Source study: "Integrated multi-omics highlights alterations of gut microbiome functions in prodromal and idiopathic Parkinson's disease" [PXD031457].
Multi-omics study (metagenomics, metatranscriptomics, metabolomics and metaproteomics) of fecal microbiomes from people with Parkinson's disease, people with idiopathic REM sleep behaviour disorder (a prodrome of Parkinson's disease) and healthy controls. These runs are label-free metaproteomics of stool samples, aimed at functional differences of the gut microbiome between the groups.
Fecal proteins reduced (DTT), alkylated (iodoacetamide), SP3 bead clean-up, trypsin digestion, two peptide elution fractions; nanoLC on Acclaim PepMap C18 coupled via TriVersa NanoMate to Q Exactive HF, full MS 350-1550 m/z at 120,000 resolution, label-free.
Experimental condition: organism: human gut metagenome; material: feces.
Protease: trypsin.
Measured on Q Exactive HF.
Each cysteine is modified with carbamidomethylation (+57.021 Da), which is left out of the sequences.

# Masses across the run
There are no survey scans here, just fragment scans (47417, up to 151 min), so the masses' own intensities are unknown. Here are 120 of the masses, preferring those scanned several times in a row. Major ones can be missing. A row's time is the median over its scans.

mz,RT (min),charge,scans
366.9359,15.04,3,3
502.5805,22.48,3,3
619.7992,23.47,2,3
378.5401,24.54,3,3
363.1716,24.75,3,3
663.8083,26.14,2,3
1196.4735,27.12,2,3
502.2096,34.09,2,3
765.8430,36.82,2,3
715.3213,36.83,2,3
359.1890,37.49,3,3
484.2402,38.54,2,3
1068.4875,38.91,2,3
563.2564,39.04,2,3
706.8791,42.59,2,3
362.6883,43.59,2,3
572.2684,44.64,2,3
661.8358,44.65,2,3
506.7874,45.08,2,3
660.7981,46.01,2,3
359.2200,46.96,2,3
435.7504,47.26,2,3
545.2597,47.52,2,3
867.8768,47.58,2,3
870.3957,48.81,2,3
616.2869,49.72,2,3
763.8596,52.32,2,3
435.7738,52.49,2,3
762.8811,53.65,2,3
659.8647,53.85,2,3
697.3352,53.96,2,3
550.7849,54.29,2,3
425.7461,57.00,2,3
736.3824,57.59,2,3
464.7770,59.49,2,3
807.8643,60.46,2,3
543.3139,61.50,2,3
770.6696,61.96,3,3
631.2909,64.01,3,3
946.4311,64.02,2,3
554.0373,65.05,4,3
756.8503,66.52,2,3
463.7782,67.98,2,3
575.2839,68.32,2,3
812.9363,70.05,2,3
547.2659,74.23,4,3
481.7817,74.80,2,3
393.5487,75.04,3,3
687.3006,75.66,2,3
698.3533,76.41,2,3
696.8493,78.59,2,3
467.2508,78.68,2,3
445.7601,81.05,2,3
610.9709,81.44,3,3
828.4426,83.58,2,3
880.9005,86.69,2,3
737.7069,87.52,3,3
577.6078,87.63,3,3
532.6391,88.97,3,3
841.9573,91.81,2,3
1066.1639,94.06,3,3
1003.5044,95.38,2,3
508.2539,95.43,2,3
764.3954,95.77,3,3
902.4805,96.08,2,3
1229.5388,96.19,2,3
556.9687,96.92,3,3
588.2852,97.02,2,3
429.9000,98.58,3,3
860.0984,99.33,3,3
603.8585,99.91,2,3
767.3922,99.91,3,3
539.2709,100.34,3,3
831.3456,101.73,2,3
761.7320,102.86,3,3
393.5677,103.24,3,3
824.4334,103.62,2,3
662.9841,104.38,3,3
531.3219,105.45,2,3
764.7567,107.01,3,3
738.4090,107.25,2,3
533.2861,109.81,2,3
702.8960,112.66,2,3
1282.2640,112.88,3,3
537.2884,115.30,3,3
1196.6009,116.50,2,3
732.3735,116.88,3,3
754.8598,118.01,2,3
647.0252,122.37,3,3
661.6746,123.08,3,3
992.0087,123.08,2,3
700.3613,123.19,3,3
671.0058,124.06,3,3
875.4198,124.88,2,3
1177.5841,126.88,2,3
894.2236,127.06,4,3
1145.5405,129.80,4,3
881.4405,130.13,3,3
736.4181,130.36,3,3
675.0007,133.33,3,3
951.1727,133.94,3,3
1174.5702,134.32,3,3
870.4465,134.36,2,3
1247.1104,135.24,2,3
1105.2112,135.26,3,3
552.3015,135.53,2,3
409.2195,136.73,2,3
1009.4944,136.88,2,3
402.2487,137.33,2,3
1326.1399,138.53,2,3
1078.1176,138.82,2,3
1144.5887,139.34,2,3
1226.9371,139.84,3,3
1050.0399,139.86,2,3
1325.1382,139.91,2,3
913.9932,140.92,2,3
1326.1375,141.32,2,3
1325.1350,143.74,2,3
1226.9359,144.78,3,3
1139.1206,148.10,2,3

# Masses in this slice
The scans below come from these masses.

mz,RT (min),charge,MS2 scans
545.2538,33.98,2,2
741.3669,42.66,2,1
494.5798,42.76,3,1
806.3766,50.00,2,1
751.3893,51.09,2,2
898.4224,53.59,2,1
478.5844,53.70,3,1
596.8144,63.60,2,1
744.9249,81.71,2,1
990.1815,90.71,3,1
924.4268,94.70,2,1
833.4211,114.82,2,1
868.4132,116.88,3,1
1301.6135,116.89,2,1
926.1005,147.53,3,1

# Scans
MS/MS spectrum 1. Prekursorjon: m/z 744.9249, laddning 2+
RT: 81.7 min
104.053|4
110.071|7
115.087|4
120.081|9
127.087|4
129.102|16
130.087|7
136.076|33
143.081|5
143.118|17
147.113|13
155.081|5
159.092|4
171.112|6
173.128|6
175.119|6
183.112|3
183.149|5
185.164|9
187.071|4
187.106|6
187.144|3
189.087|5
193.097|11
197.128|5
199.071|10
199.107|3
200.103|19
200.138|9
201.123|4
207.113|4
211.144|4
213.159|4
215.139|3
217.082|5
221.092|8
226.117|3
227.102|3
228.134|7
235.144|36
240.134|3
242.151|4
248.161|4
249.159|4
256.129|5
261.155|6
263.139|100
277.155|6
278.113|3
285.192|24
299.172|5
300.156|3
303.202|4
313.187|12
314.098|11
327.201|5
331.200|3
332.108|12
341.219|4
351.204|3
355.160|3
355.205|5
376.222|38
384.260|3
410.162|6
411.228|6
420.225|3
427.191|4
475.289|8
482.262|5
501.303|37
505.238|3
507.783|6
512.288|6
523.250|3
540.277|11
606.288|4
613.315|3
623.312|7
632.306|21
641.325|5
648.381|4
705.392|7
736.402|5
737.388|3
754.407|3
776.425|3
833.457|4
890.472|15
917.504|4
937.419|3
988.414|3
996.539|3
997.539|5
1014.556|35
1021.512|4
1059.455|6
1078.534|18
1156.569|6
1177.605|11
Sequence: VYLVPGTGNITINK (99%)
Ion assignments: y1-H2O = 129.102; y1-NH3 = 130.087; immonium Y = 136.076; y1 = 147.113; a2 = 235.144; int(PGT) = 256.129; y2 = 261.155; b2 = 263.139; b3 = 376.222; int(PGTGN) = 427.191; b4 = 475.289; y10 2+ = 507.783; int(PGTGNI) = 540.277; y9 = 917.504; b10-NH3 = 997.539; b10 = 1014.556

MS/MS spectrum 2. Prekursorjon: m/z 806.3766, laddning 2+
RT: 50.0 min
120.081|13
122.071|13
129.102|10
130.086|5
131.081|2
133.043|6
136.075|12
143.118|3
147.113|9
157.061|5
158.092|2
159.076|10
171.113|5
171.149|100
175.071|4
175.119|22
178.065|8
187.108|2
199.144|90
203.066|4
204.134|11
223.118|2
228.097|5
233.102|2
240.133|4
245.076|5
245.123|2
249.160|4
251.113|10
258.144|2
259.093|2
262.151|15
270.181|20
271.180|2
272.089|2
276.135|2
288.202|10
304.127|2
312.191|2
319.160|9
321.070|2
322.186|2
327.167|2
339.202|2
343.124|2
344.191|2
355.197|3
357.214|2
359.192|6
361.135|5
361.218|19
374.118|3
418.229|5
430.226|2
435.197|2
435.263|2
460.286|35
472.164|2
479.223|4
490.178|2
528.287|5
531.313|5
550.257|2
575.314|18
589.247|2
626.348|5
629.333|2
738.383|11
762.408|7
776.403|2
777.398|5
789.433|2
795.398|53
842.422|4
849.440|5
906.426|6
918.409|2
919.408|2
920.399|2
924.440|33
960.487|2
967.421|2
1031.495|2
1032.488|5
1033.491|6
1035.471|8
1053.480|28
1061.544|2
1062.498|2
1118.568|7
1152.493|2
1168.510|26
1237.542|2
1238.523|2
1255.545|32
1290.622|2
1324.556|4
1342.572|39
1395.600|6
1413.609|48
Sequence: VVASSDEEGYDVVSR (99%)
Ion assignments: int(AS-CO) = 131.081; immonium Y = 136.075; int(VA-CO) = 143.118; int(SS-H2O) = 157.061; y1-NH3 = 158.092; int(AS) = 159.076; int(VA) = 171.113; a2 = 171.149; int(SS) = 175.071; y1 = 175.119; int(VS) = 187.108; b2 = 199.144; int(SD) = 203.066; int(VAS-H2O) = 240.133; int(DE) = 245.076; y2-NH3 = 245.123; int(VAS) = 258.144; int(EE) = 259.093; y2 = 262.151; b3 = 270.181; b4-H2O = 339.202; y3-NH3 = 344.191; b4 = 357.214; int(ASSD) = 361.135; y3 = 361.218; int(DEE) = 374.118; y4 = 460.286; y5 = 575.314; y6 = 738.383; y7 = 795.398; y8-H2O = 906.426; y8 = 924.440; y9-H2O = 1035.471; y9 = 1053.480; y10 = 1168.510; y11-NH3 = 1238.523; y11 = 1255.545; y12-H2O = 1324.556; y12 = 1342.572; y13-H2O = 1395.600; y13 = 1413.609

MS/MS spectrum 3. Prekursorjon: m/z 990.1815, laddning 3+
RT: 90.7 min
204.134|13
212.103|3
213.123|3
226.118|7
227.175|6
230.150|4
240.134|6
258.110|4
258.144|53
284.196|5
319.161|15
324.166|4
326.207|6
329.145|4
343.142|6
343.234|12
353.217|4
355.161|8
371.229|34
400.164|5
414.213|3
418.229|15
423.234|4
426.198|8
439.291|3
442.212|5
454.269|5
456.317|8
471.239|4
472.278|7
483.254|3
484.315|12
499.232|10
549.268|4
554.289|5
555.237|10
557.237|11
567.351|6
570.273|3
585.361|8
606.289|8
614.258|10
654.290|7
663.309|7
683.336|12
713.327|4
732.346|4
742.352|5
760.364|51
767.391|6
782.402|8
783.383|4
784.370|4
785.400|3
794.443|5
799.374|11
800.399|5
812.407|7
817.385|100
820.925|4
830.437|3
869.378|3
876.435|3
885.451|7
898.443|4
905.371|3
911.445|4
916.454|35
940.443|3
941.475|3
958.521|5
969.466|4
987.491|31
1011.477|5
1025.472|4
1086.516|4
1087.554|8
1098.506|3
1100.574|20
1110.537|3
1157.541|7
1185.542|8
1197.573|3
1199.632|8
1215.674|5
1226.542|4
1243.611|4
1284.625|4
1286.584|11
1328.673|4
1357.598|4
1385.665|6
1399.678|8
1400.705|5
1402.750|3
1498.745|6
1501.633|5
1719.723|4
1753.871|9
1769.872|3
Sequence: SGIILTSSAQEKPQEAEVIAVGPGGMVDGK (99%)
Ion assignments: y2 = 204.134; int(GPG) = 212.103; int(PQ) = 226.118; int(II) = 227.175; a3 = 230.150; b3-H2O = 240.134; int(QE) = 258.110; b3 = 258.144; int(GII) = 284.196; y3 = 319.161; int(AQE) = 329.145; int(PGGM) = 343.142; a4 = 343.234; b4-H2O = 353.217; int(PQE) = 355.161; b4 = 371.229; y4 = 418.229; int(PQEA) = 426.198; int(PGGMV) = 442.212; a5 = 456.317; int(QEKP) = 483.254; b5 = 484.315; y5 = 549.268; int(PQEAE) = 555.237; int(PGGMVD) = 557.237; b6-H2O = 567.351; b6 = 585.361; y6 = 606.289; y7 = 663.309; y8-H2O = 742.352; y8 = 760.364; b15 2+ = 785.400; y9-H2O = 799.374; b16-NH3 2+ = 812.407; y9 = 817.385; b16 2+ = 820.925; b17-H2O 2+ = 876.435; b17 2+ = 885.451; y10-H2O = 898.443; y10 = 916.454; b10 = 958.521; y11 = 987.491; b11 = 1087.554; y12 = 1100.574; y13 = 1199.632; y14 = 1328.673; y18 = 1753.871; b17 = 1769.872

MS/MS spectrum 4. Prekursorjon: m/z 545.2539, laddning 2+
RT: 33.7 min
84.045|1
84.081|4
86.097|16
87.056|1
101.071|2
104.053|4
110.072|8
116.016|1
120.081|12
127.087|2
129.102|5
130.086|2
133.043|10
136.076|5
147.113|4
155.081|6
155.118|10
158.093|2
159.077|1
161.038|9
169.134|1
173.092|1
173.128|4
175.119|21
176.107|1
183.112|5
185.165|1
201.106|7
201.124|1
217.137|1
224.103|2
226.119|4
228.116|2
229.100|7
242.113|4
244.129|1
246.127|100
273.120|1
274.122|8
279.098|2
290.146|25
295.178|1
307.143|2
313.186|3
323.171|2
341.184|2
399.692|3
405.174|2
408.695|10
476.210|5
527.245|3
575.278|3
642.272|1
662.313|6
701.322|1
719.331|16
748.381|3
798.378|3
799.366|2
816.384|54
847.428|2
Sequence: CIPGSVADDR (99%)
Ion assignments: immonium L/I = 86.097; int(PG-CO) = 127.087; a1 = 133.043; int(PG) = 155.081; y1-NH3 = 158.093; y1 = 175.119; int(PGS-H2O) = 224.103; int(GSV-H2O) = 226.119; int(PGS) = 242.113; int(GSV) = 244.129; a2 = 246.127; y2-NH3 = 273.120; b2 = 274.122; y2 = 290.146; int(PGSV) = 341.184; y8-H2O 2+ = 399.692; y3 = 405.174; y8 2+ = 408.695; y4 = 476.210; int(PGSVAD) = 527.245; y5 = 575.278; y6 = 662.313; y7-H2O = 701.322; y7 = 719.331; y8-H2O = 798.378; y8 = 816.384

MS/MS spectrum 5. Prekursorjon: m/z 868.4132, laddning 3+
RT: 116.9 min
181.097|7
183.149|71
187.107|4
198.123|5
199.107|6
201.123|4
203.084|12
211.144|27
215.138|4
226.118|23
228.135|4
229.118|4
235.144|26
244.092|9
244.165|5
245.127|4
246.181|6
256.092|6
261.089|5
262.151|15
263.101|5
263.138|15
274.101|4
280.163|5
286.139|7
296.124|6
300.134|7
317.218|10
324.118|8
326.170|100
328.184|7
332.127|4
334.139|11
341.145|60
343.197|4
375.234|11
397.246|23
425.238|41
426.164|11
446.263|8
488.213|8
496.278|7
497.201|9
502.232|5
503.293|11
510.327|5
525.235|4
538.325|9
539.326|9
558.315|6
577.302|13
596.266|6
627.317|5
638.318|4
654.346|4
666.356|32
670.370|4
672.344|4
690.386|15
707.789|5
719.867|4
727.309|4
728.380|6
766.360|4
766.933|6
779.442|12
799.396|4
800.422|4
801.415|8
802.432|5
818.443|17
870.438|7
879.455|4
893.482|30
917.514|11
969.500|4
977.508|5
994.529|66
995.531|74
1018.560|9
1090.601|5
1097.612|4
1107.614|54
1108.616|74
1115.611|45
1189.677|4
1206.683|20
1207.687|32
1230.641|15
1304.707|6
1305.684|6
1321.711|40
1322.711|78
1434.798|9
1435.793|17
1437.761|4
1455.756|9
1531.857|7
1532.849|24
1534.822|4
Sequence: VYFDAMGSEFPQDPTVQLMEAVK with an M+1 precursor (99%)
Ion assignments: a2 = 235.144; b2-H2O = 245.127; y2 = 246.181; b2 = 263.138; y3 = 317.218; y4 = 446.263; b4 = 525.235; y10 2+ = 558.315; y5 = 577.302; b5 = 596.266; y6 = 690.386; y13-NH3 2+ = 719.867; b6 = 727.309; y13 2+ = 728.380; y7-NH3 = 801.415; y7 = 818.443; y8 = 917.514; y9 = 1018.560; y10-H2O = 1097.612; y10 = 1115.611; y11 = 1230.641; y13-H2O = 1437.761; y13 = 1455.756

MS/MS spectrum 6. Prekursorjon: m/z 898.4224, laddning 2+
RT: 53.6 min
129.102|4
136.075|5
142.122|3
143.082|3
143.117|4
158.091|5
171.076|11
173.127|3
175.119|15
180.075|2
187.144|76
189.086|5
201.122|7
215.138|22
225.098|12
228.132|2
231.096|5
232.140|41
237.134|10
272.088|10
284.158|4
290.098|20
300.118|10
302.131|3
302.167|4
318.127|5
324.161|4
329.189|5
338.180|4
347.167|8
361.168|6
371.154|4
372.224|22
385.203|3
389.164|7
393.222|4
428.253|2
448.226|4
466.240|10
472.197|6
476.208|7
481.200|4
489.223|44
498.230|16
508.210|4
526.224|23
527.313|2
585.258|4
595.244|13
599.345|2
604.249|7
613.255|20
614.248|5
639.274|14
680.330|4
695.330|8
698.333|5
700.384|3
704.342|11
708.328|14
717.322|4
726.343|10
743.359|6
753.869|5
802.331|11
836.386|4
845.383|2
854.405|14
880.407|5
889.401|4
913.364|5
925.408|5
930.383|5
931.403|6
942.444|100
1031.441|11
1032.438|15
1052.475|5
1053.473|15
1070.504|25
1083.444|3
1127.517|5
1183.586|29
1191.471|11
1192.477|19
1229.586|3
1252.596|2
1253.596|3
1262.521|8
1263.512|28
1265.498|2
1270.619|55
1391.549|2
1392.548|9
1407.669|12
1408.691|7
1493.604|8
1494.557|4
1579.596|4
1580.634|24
Sequence: SSDVHSLQPQLDCGPR (99%)
Ion assignments: y1-NH3 = 158.091; int(SL-CO) = 173.127; y1 = 175.119; int(SL) = 201.122; int(HS) = 225.098; int(VH) = 237.134; b3-H2O = 272.088; b3 = 290.098; int(SDV) = 302.131; y3 = 329.189; int(HSL) = 338.180; a4 = 361.168; b4-H2O = 371.154; b4 = 389.164; int(HSLQ) = 466.240; y4-NH3 = 472.197; y4 = 489.223; a5 = 498.230; b5-H2O = 508.210; b5 = 526.224; a6 = 585.258; b6-H2O = 595.244; y5 = 604.249; b6 = 613.255; y12-H2O 2+ = 695.330; y12 2+ = 704.342; b7-H2O = 708.328; y6 = 717.322; b7 = 726.343; y13 2+ = 753.869; b8-H2O = 836.386; y7 = 845.383; b8 = 854.405; y8-NH3 = 925.408; y8 = 942.444; y9-NH3 = 1053.473; y9 = 1070.504; y10 = 1183.586; y11-H2O = 1252.596; y11-NH3 = 1253.596; y11 = 1270.619; y12 = 1407.669

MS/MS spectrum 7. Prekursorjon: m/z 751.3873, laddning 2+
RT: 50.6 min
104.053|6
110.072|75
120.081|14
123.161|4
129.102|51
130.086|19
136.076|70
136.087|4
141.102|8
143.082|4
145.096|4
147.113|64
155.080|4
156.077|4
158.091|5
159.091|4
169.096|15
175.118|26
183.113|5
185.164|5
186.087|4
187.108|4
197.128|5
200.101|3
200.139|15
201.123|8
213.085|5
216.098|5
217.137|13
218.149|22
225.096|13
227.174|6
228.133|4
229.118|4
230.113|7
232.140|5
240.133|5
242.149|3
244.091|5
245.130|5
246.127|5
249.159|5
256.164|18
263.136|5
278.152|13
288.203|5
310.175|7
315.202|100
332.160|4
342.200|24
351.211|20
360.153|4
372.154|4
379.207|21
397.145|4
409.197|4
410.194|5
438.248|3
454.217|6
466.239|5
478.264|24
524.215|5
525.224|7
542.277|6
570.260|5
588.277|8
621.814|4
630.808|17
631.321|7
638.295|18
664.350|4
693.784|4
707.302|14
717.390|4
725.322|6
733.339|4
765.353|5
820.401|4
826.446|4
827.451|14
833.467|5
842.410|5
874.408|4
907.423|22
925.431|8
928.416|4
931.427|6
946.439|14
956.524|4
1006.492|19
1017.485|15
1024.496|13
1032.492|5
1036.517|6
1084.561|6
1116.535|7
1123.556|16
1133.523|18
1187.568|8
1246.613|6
Sequence: AGIHSGDSISVYPAK (99%)
Ion assignments: immonium H = 110.072; y1-H2O = 129.102; y1-NH3 = 130.086; immonium Y = 136.076; int(PA-CO) = 141.102; y1 = 147.113; int(PA) = 169.096; int(SV) = 187.108; y2-H2O = 200.139; y2-NH3 = 201.123; y2 = 218.149; int(HS) = 225.096; b3 = 242.149; int(VY) = 263.136; y3 = 315.202; int(YPA) = 332.160; a4 = 351.211; b4 = 379.207; int(HSGD) = 397.145; b10-H2O 2+ = 454.217; b5 = 466.239; y4 = 478.264; y12-H2O 2+ = 621.814; y12 2+ = 630.808; b7 = 638.295; b8-H2O = 707.302; b8 = 725.322; b9-H2O = 820.401; b10-H2O = 907.423; b10 = 925.431; b11-H2O = 1006.492; b11 = 1024.496; y10 = 1036.517; y11 = 1123.556; b12 = 1187.568

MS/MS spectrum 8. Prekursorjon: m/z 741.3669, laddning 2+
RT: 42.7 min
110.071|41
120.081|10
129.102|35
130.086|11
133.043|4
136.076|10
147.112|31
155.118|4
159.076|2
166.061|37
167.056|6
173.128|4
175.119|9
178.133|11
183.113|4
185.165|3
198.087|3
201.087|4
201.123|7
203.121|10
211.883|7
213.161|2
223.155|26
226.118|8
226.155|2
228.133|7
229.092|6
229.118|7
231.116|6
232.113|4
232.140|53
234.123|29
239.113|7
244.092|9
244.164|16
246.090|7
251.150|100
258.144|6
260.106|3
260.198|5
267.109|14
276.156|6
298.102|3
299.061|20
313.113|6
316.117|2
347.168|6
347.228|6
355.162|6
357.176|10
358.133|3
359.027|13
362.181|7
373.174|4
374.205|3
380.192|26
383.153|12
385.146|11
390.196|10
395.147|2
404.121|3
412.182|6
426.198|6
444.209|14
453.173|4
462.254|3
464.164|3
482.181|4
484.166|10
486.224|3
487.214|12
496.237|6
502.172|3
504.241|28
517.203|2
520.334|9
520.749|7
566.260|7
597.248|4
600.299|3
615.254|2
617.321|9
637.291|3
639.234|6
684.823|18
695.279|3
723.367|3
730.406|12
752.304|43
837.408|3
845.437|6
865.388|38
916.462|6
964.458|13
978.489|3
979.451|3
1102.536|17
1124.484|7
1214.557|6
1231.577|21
Sequence: LHEGEADLINNEK (99%)
Ion assignments: immonium H = 110.071; y1-H2O = 129.102; y1-NH3 = 130.086; y1 = 147.112; a2 = 223.155; b2 = 251.150; y2-H2O = 258.144; y2 = 276.156; int(NNE) = 358.133; b3-H2O = 362.181; y3-NH3 = 373.174; b3 = 380.192; y3 = 390.196; int(HEGE) = 453.173; y4-H2O = 486.224; y4-NH3 = 487.214; y4 = 504.241; b5 = 566.260; y5-NH3 = 600.299; y5 = 617.321; b6 = 637.291; y12 2+ = 684.823; y6 = 730.406; y7 = 845.437; y8 = 916.462; b9 = 978.489; y10 = 1102.536; y11-NH3 = 1214.557; y11 = 1231.577

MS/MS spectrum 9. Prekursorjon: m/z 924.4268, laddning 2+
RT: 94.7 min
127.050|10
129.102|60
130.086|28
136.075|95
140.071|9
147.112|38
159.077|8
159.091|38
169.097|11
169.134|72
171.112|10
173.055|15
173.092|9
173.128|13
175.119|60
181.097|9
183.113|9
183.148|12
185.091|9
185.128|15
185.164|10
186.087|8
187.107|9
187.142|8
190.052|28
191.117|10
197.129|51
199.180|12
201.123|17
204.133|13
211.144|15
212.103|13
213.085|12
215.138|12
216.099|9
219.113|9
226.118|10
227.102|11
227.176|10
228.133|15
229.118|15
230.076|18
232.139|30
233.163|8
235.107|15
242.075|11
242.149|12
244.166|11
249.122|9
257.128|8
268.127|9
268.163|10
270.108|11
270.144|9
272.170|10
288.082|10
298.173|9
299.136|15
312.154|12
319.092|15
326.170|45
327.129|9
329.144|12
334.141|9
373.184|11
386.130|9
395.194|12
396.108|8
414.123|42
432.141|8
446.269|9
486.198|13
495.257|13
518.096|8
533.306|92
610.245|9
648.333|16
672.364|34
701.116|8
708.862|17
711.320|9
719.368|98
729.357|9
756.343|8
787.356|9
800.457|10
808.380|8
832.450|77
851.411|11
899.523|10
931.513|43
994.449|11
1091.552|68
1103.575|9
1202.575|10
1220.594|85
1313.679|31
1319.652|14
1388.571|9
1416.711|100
Sequence: N[+0.9840]GDGSPVECVIADSTIGR (98%)
Ion assignments: b2 = 173.055; y1 = 175.119; int(GDG) = 230.076; y2 = 232.139; b3 = 288.082; int(PVE) = 326.170; b5-H2O = 414.123; b5 = 432.141; y4 = 446.269; int(PVEC) = 486.198; y5 = 533.306; b7-H2O = 610.245; y6 = 648.333; y13 2+ = 708.862; y7 = 719.368; y8 = 832.450; y9 = 931.513; y10 = 1091.552; y11-H2O = 1202.575; y11 = 1220.594; y12 = 1319.652; y13 = 1416.711

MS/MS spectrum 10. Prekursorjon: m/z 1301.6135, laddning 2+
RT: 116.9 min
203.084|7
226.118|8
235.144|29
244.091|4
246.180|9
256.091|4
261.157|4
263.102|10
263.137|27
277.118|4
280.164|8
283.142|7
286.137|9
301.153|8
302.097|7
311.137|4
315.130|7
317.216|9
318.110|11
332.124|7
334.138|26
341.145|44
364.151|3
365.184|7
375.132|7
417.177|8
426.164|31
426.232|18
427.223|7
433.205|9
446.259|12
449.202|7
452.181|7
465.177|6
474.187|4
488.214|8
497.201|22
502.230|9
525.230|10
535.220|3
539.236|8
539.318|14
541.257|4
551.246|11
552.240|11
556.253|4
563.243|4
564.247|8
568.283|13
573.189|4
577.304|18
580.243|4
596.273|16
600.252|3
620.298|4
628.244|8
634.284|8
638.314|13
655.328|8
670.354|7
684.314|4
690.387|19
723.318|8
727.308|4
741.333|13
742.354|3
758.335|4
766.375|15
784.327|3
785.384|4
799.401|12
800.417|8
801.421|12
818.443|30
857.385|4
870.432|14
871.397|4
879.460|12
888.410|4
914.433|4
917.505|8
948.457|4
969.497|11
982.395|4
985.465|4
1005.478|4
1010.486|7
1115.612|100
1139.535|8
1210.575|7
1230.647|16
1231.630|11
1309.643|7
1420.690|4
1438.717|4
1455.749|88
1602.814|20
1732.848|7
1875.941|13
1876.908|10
Sequence: VYFDAMGSEFPQDPTVQLMEAVK (99%)
Ion assignments: int(AM) = 203.084; int(PQ) = 226.118; a2 = 235.144; int(QD) = 244.091; y2 = 246.180; int(FD) = 263.102; b2 = 263.137; int(EF) = 277.118; int(YF-CO) = 283.142; int(YF) = 311.137; y3 = 317.216; int(DAM) = 318.110; int(MEA) = 332.124; int(FDA) = 334.138; int(PQD) = 341.145; int(SEF) = 364.151; int(DAMG) = 375.132; int(YFD) = 426.164; int(PTVQ) = 426.232; y4 = 446.259; int(FDAM) = 465.177; int(FPQD) = 488.214; int(YFDA) = 497.201; int(EFPQ) = 502.230; b4 = 525.230; int(PTVQL) = 539.318; y5 = 577.304; b5 = 596.273; int(PQDPTV) = 638.314; int(PTVQLM) = 670.354; y6 = 690.387; b6 = 727.308; b7 = 784.327; y7-NH3 = 801.421; y7 = 818.443; y8 = 917.505; b9-H2O = 982.395; y10 = 1115.612; y11 = 1230.647; y13-NH3 = 1438.717; y13 = 1455.749; y14 = 1602.814; y17 = 1875.941

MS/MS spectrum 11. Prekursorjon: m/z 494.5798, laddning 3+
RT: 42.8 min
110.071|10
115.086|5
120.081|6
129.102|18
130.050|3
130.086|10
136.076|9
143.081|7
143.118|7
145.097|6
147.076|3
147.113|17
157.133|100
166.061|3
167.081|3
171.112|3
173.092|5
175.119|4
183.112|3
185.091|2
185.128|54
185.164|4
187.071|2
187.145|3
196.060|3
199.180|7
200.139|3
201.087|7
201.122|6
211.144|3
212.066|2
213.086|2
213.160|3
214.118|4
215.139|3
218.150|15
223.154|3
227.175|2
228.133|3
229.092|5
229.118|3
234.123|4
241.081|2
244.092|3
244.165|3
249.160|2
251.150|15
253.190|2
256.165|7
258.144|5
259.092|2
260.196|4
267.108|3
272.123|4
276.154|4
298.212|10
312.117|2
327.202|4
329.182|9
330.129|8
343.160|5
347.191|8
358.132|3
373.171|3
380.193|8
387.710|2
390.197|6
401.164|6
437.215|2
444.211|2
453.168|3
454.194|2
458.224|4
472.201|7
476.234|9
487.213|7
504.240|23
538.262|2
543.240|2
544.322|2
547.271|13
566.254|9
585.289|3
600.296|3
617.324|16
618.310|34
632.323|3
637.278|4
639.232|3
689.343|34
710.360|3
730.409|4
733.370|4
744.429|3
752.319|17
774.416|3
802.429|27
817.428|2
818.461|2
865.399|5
The same neutral mass as scan 8, in a different charge state and at about the same time. Recurring here: that scan's b3, b5, y1, y2, y3, y4, y5 and y6.
Sequence: LHEGEADLINNEK (99%)
Ion assignments: immonium H = 110.071; y1-H2O = 129.102; y1-NH3 = 130.086; y1 = 147.113; a2 = 223.154; b2 = 251.150; y2-H2O = 258.144; y2 = 276.154; int(NNE) = 358.132; y3-NH3 = 373.171; b3 = 380.193; y3 = 390.197; b4 = 437.215; int(HEGE) = 453.168; y4-NH3 = 487.213; y4 = 504.240; a5 = 538.262; b5 = 566.254; y5-NH3 = 600.296; y5 = 617.324; y6 = 730.409; b7 = 752.319; b8 = 865.399

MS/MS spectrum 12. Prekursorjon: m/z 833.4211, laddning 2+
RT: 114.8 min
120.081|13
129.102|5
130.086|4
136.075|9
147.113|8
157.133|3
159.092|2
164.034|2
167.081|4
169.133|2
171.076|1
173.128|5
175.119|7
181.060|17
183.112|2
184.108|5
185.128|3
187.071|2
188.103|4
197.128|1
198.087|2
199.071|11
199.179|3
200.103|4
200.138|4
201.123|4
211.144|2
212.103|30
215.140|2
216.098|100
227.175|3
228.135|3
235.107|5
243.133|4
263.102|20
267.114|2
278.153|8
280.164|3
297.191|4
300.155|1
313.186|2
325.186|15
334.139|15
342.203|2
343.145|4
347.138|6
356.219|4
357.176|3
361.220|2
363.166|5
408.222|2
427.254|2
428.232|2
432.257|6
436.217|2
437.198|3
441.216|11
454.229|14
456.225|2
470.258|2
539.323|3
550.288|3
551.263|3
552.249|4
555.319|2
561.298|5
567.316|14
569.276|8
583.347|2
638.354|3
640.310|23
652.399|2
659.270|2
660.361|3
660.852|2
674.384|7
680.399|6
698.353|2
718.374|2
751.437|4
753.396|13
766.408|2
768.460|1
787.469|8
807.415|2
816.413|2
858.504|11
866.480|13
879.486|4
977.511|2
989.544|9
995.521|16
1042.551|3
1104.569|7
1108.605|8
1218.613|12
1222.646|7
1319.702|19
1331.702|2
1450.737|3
Sequence: SQMPNIELIAQYMK (99%)
Ion assignments: y1-H2O = 129.102; y1-NH3 = 130.086; immonium Y = 136.075; y1 = 147.113; int(IA-CO) = 157.133; int(PN-CO) = 184.108; int(IA) = 185.128; a2 = 188.103; b2-H2O = 198.087; b2-NH3 = 199.071; int(LI-CO) = 199.179; int(AQ) = 200.103; int(NI-CO) = 200.138; int(PN) = 212.103; int(IE-CO) = 215.140; b2 = 216.098; int(LI) = 227.175; int(NI) = 228.135; int(IE) = 243.133; y2 = 278.153; int(IAQ) = 313.186; int(PNI) = 325.186; int(MPN) = 343.145; b3 = 347.138; int(IEL) = 356.219; int(NIE) = 357.176; int(AQY) = 363.166; int(ELIA) = 427.254; y3 = 441.216; int(PNIE) = 454.229; int(MPNI) = 456.225; int(NIEL) = 470.258; y4-H2O = 551.263; y4-NH3 = 552.249; int(PNIEL) = 567.316; y4 = 569.276; y5 = 640.310; int(PNIELI) = 680.399; y6 = 753.396; y7 = 866.480; y8-H2O = 977.511; y8 = 995.521; y9 = 1108.605; y10 = 1222.646; y11 = 1319.702; y12 = 1450.737

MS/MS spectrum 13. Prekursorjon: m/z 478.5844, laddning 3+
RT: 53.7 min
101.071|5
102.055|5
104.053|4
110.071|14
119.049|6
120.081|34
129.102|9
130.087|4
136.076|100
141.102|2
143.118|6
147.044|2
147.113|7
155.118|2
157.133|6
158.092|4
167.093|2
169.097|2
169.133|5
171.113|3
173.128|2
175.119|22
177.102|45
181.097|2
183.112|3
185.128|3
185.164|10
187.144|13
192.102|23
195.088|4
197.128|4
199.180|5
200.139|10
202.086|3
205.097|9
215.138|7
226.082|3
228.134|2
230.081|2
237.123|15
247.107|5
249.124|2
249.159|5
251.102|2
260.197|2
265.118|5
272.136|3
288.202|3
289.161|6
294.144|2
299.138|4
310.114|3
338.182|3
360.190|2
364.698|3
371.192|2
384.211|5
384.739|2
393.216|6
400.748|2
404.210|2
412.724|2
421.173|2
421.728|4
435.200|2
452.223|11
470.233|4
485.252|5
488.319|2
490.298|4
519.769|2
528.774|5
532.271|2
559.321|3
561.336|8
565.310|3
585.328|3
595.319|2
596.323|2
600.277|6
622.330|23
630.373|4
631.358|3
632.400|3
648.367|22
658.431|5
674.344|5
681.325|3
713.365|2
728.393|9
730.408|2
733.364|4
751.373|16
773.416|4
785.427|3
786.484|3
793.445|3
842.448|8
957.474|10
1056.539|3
Sequence: YTLVDGHSATTLR (99%)
Ion assignments: immonium H = 110.071; immonium Y = 136.076; y1-NH3 = 158.092; y1 = 175.119; a2 = 237.123; b2-H2O = 247.107; b2 = 265.118; y2 = 288.202; int(DGH) = 310.114; b3-H2O = 360.190; y7-H2O 2+ = 384.211; y7 2+ = 393.216; y8-H2O 2+ = 412.724; y8 2+ = 421.728; y9-H2O 2+ = 470.233; y4 = 490.298; y10-H2O 2+ = 519.769; y10 2+ = 528.774; y5 = 561.336; y6 = 648.367; y7 = 785.427; y8 = 842.448; y9 = 957.474; y10 = 1056.539

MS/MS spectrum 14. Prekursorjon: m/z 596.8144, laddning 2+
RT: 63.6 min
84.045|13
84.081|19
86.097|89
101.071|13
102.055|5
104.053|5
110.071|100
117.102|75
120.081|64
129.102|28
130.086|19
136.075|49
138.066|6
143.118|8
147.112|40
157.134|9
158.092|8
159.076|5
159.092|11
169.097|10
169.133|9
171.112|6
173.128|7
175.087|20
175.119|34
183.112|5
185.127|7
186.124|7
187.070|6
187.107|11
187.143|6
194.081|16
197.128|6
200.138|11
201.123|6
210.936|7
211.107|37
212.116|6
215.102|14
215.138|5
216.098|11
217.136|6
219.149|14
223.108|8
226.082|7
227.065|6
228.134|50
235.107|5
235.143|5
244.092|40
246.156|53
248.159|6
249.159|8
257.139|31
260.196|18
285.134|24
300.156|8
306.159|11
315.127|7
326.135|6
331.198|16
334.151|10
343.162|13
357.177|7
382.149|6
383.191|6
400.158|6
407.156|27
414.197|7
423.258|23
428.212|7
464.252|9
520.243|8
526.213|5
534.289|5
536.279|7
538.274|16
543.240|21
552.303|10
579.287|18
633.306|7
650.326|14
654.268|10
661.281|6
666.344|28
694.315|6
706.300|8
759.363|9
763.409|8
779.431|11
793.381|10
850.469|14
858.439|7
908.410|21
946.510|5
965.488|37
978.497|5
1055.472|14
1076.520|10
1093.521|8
Sequence: VQDAINEYIK (99%)
Ion assignments: immonium E-H2O = 84.045; immonium K-NH3 = 84.081; immonium L/I = 86.097; immonium Q = 101.071; immonium E = 102.055; y1-H2O = 129.102; y1-NH3 = 130.086; immonium Y = 136.075; y1 = 147.112; a2 = 200.138; b2-NH3 = 211.107; b2 = 228.134; y2 = 260.196; int(DAI) = 300.156; int(QDA) = 315.127; b3-NH3 = 326.135; b3 = 343.162; int(INE) = 357.177; int(NEY) = 407.156; b4 = 414.197; y3 = 423.258; int(QDAI) = 428.212; y4-H2O = 534.289; y9-H2O 2+ = 538.274; y4 = 552.303; y5 = 666.344; y6 = 779.431; y7 = 850.469; y8 = 965.488; y9-NH3 = 1076.520

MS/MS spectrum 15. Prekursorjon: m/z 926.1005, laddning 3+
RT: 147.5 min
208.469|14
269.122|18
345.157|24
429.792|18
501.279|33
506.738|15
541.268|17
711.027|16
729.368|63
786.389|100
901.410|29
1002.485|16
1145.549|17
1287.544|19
Sequence: NMVTGAAQMDGAILVCAATDGPMPQTR (30%); else NMVTGAAQMDGAIIVCAATDGPMPQTR (30%)
These differ only by I and L, which have the same mass.
Ion assignments, taking the likeliest candidate: b3 = 345.157; y4 = 501.279; y6 = 729.368; y7 = 786.389; y8 = 901.410; y9 = 1002.485; y12-NH3 = 1287.544

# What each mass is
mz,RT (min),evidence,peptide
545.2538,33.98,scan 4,CIPGSVADDR
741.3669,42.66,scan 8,LHEGEADLINNEK
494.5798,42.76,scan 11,LHEGEADLINNEK
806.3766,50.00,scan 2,VVASSDEEGYDVVSR
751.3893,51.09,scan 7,AGIHSGDSISVYPAK
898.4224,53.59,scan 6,SSDVHSLQPQLDCGPR
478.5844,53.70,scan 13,YTLVDGHSATTLR
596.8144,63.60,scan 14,VQDAINEYIK
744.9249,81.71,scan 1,VYLVPGTGNITINK
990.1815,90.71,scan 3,SGIILTSSAQEKPQEAEVIAVGPGGMVDGK
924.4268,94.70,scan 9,N[+0.9840]GDGSPVECVIADSTIGR
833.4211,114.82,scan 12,SQMPNIELIAQYMK
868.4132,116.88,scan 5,VYFDAMGSEFPQDPTVQLMEAVK with an M+1 precursor
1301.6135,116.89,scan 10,VYFDAMGSEFPQDPTVQLMEAVK
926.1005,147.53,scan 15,NMVTGAAQMDGAILVCAATDGPMPQTR (only a guess)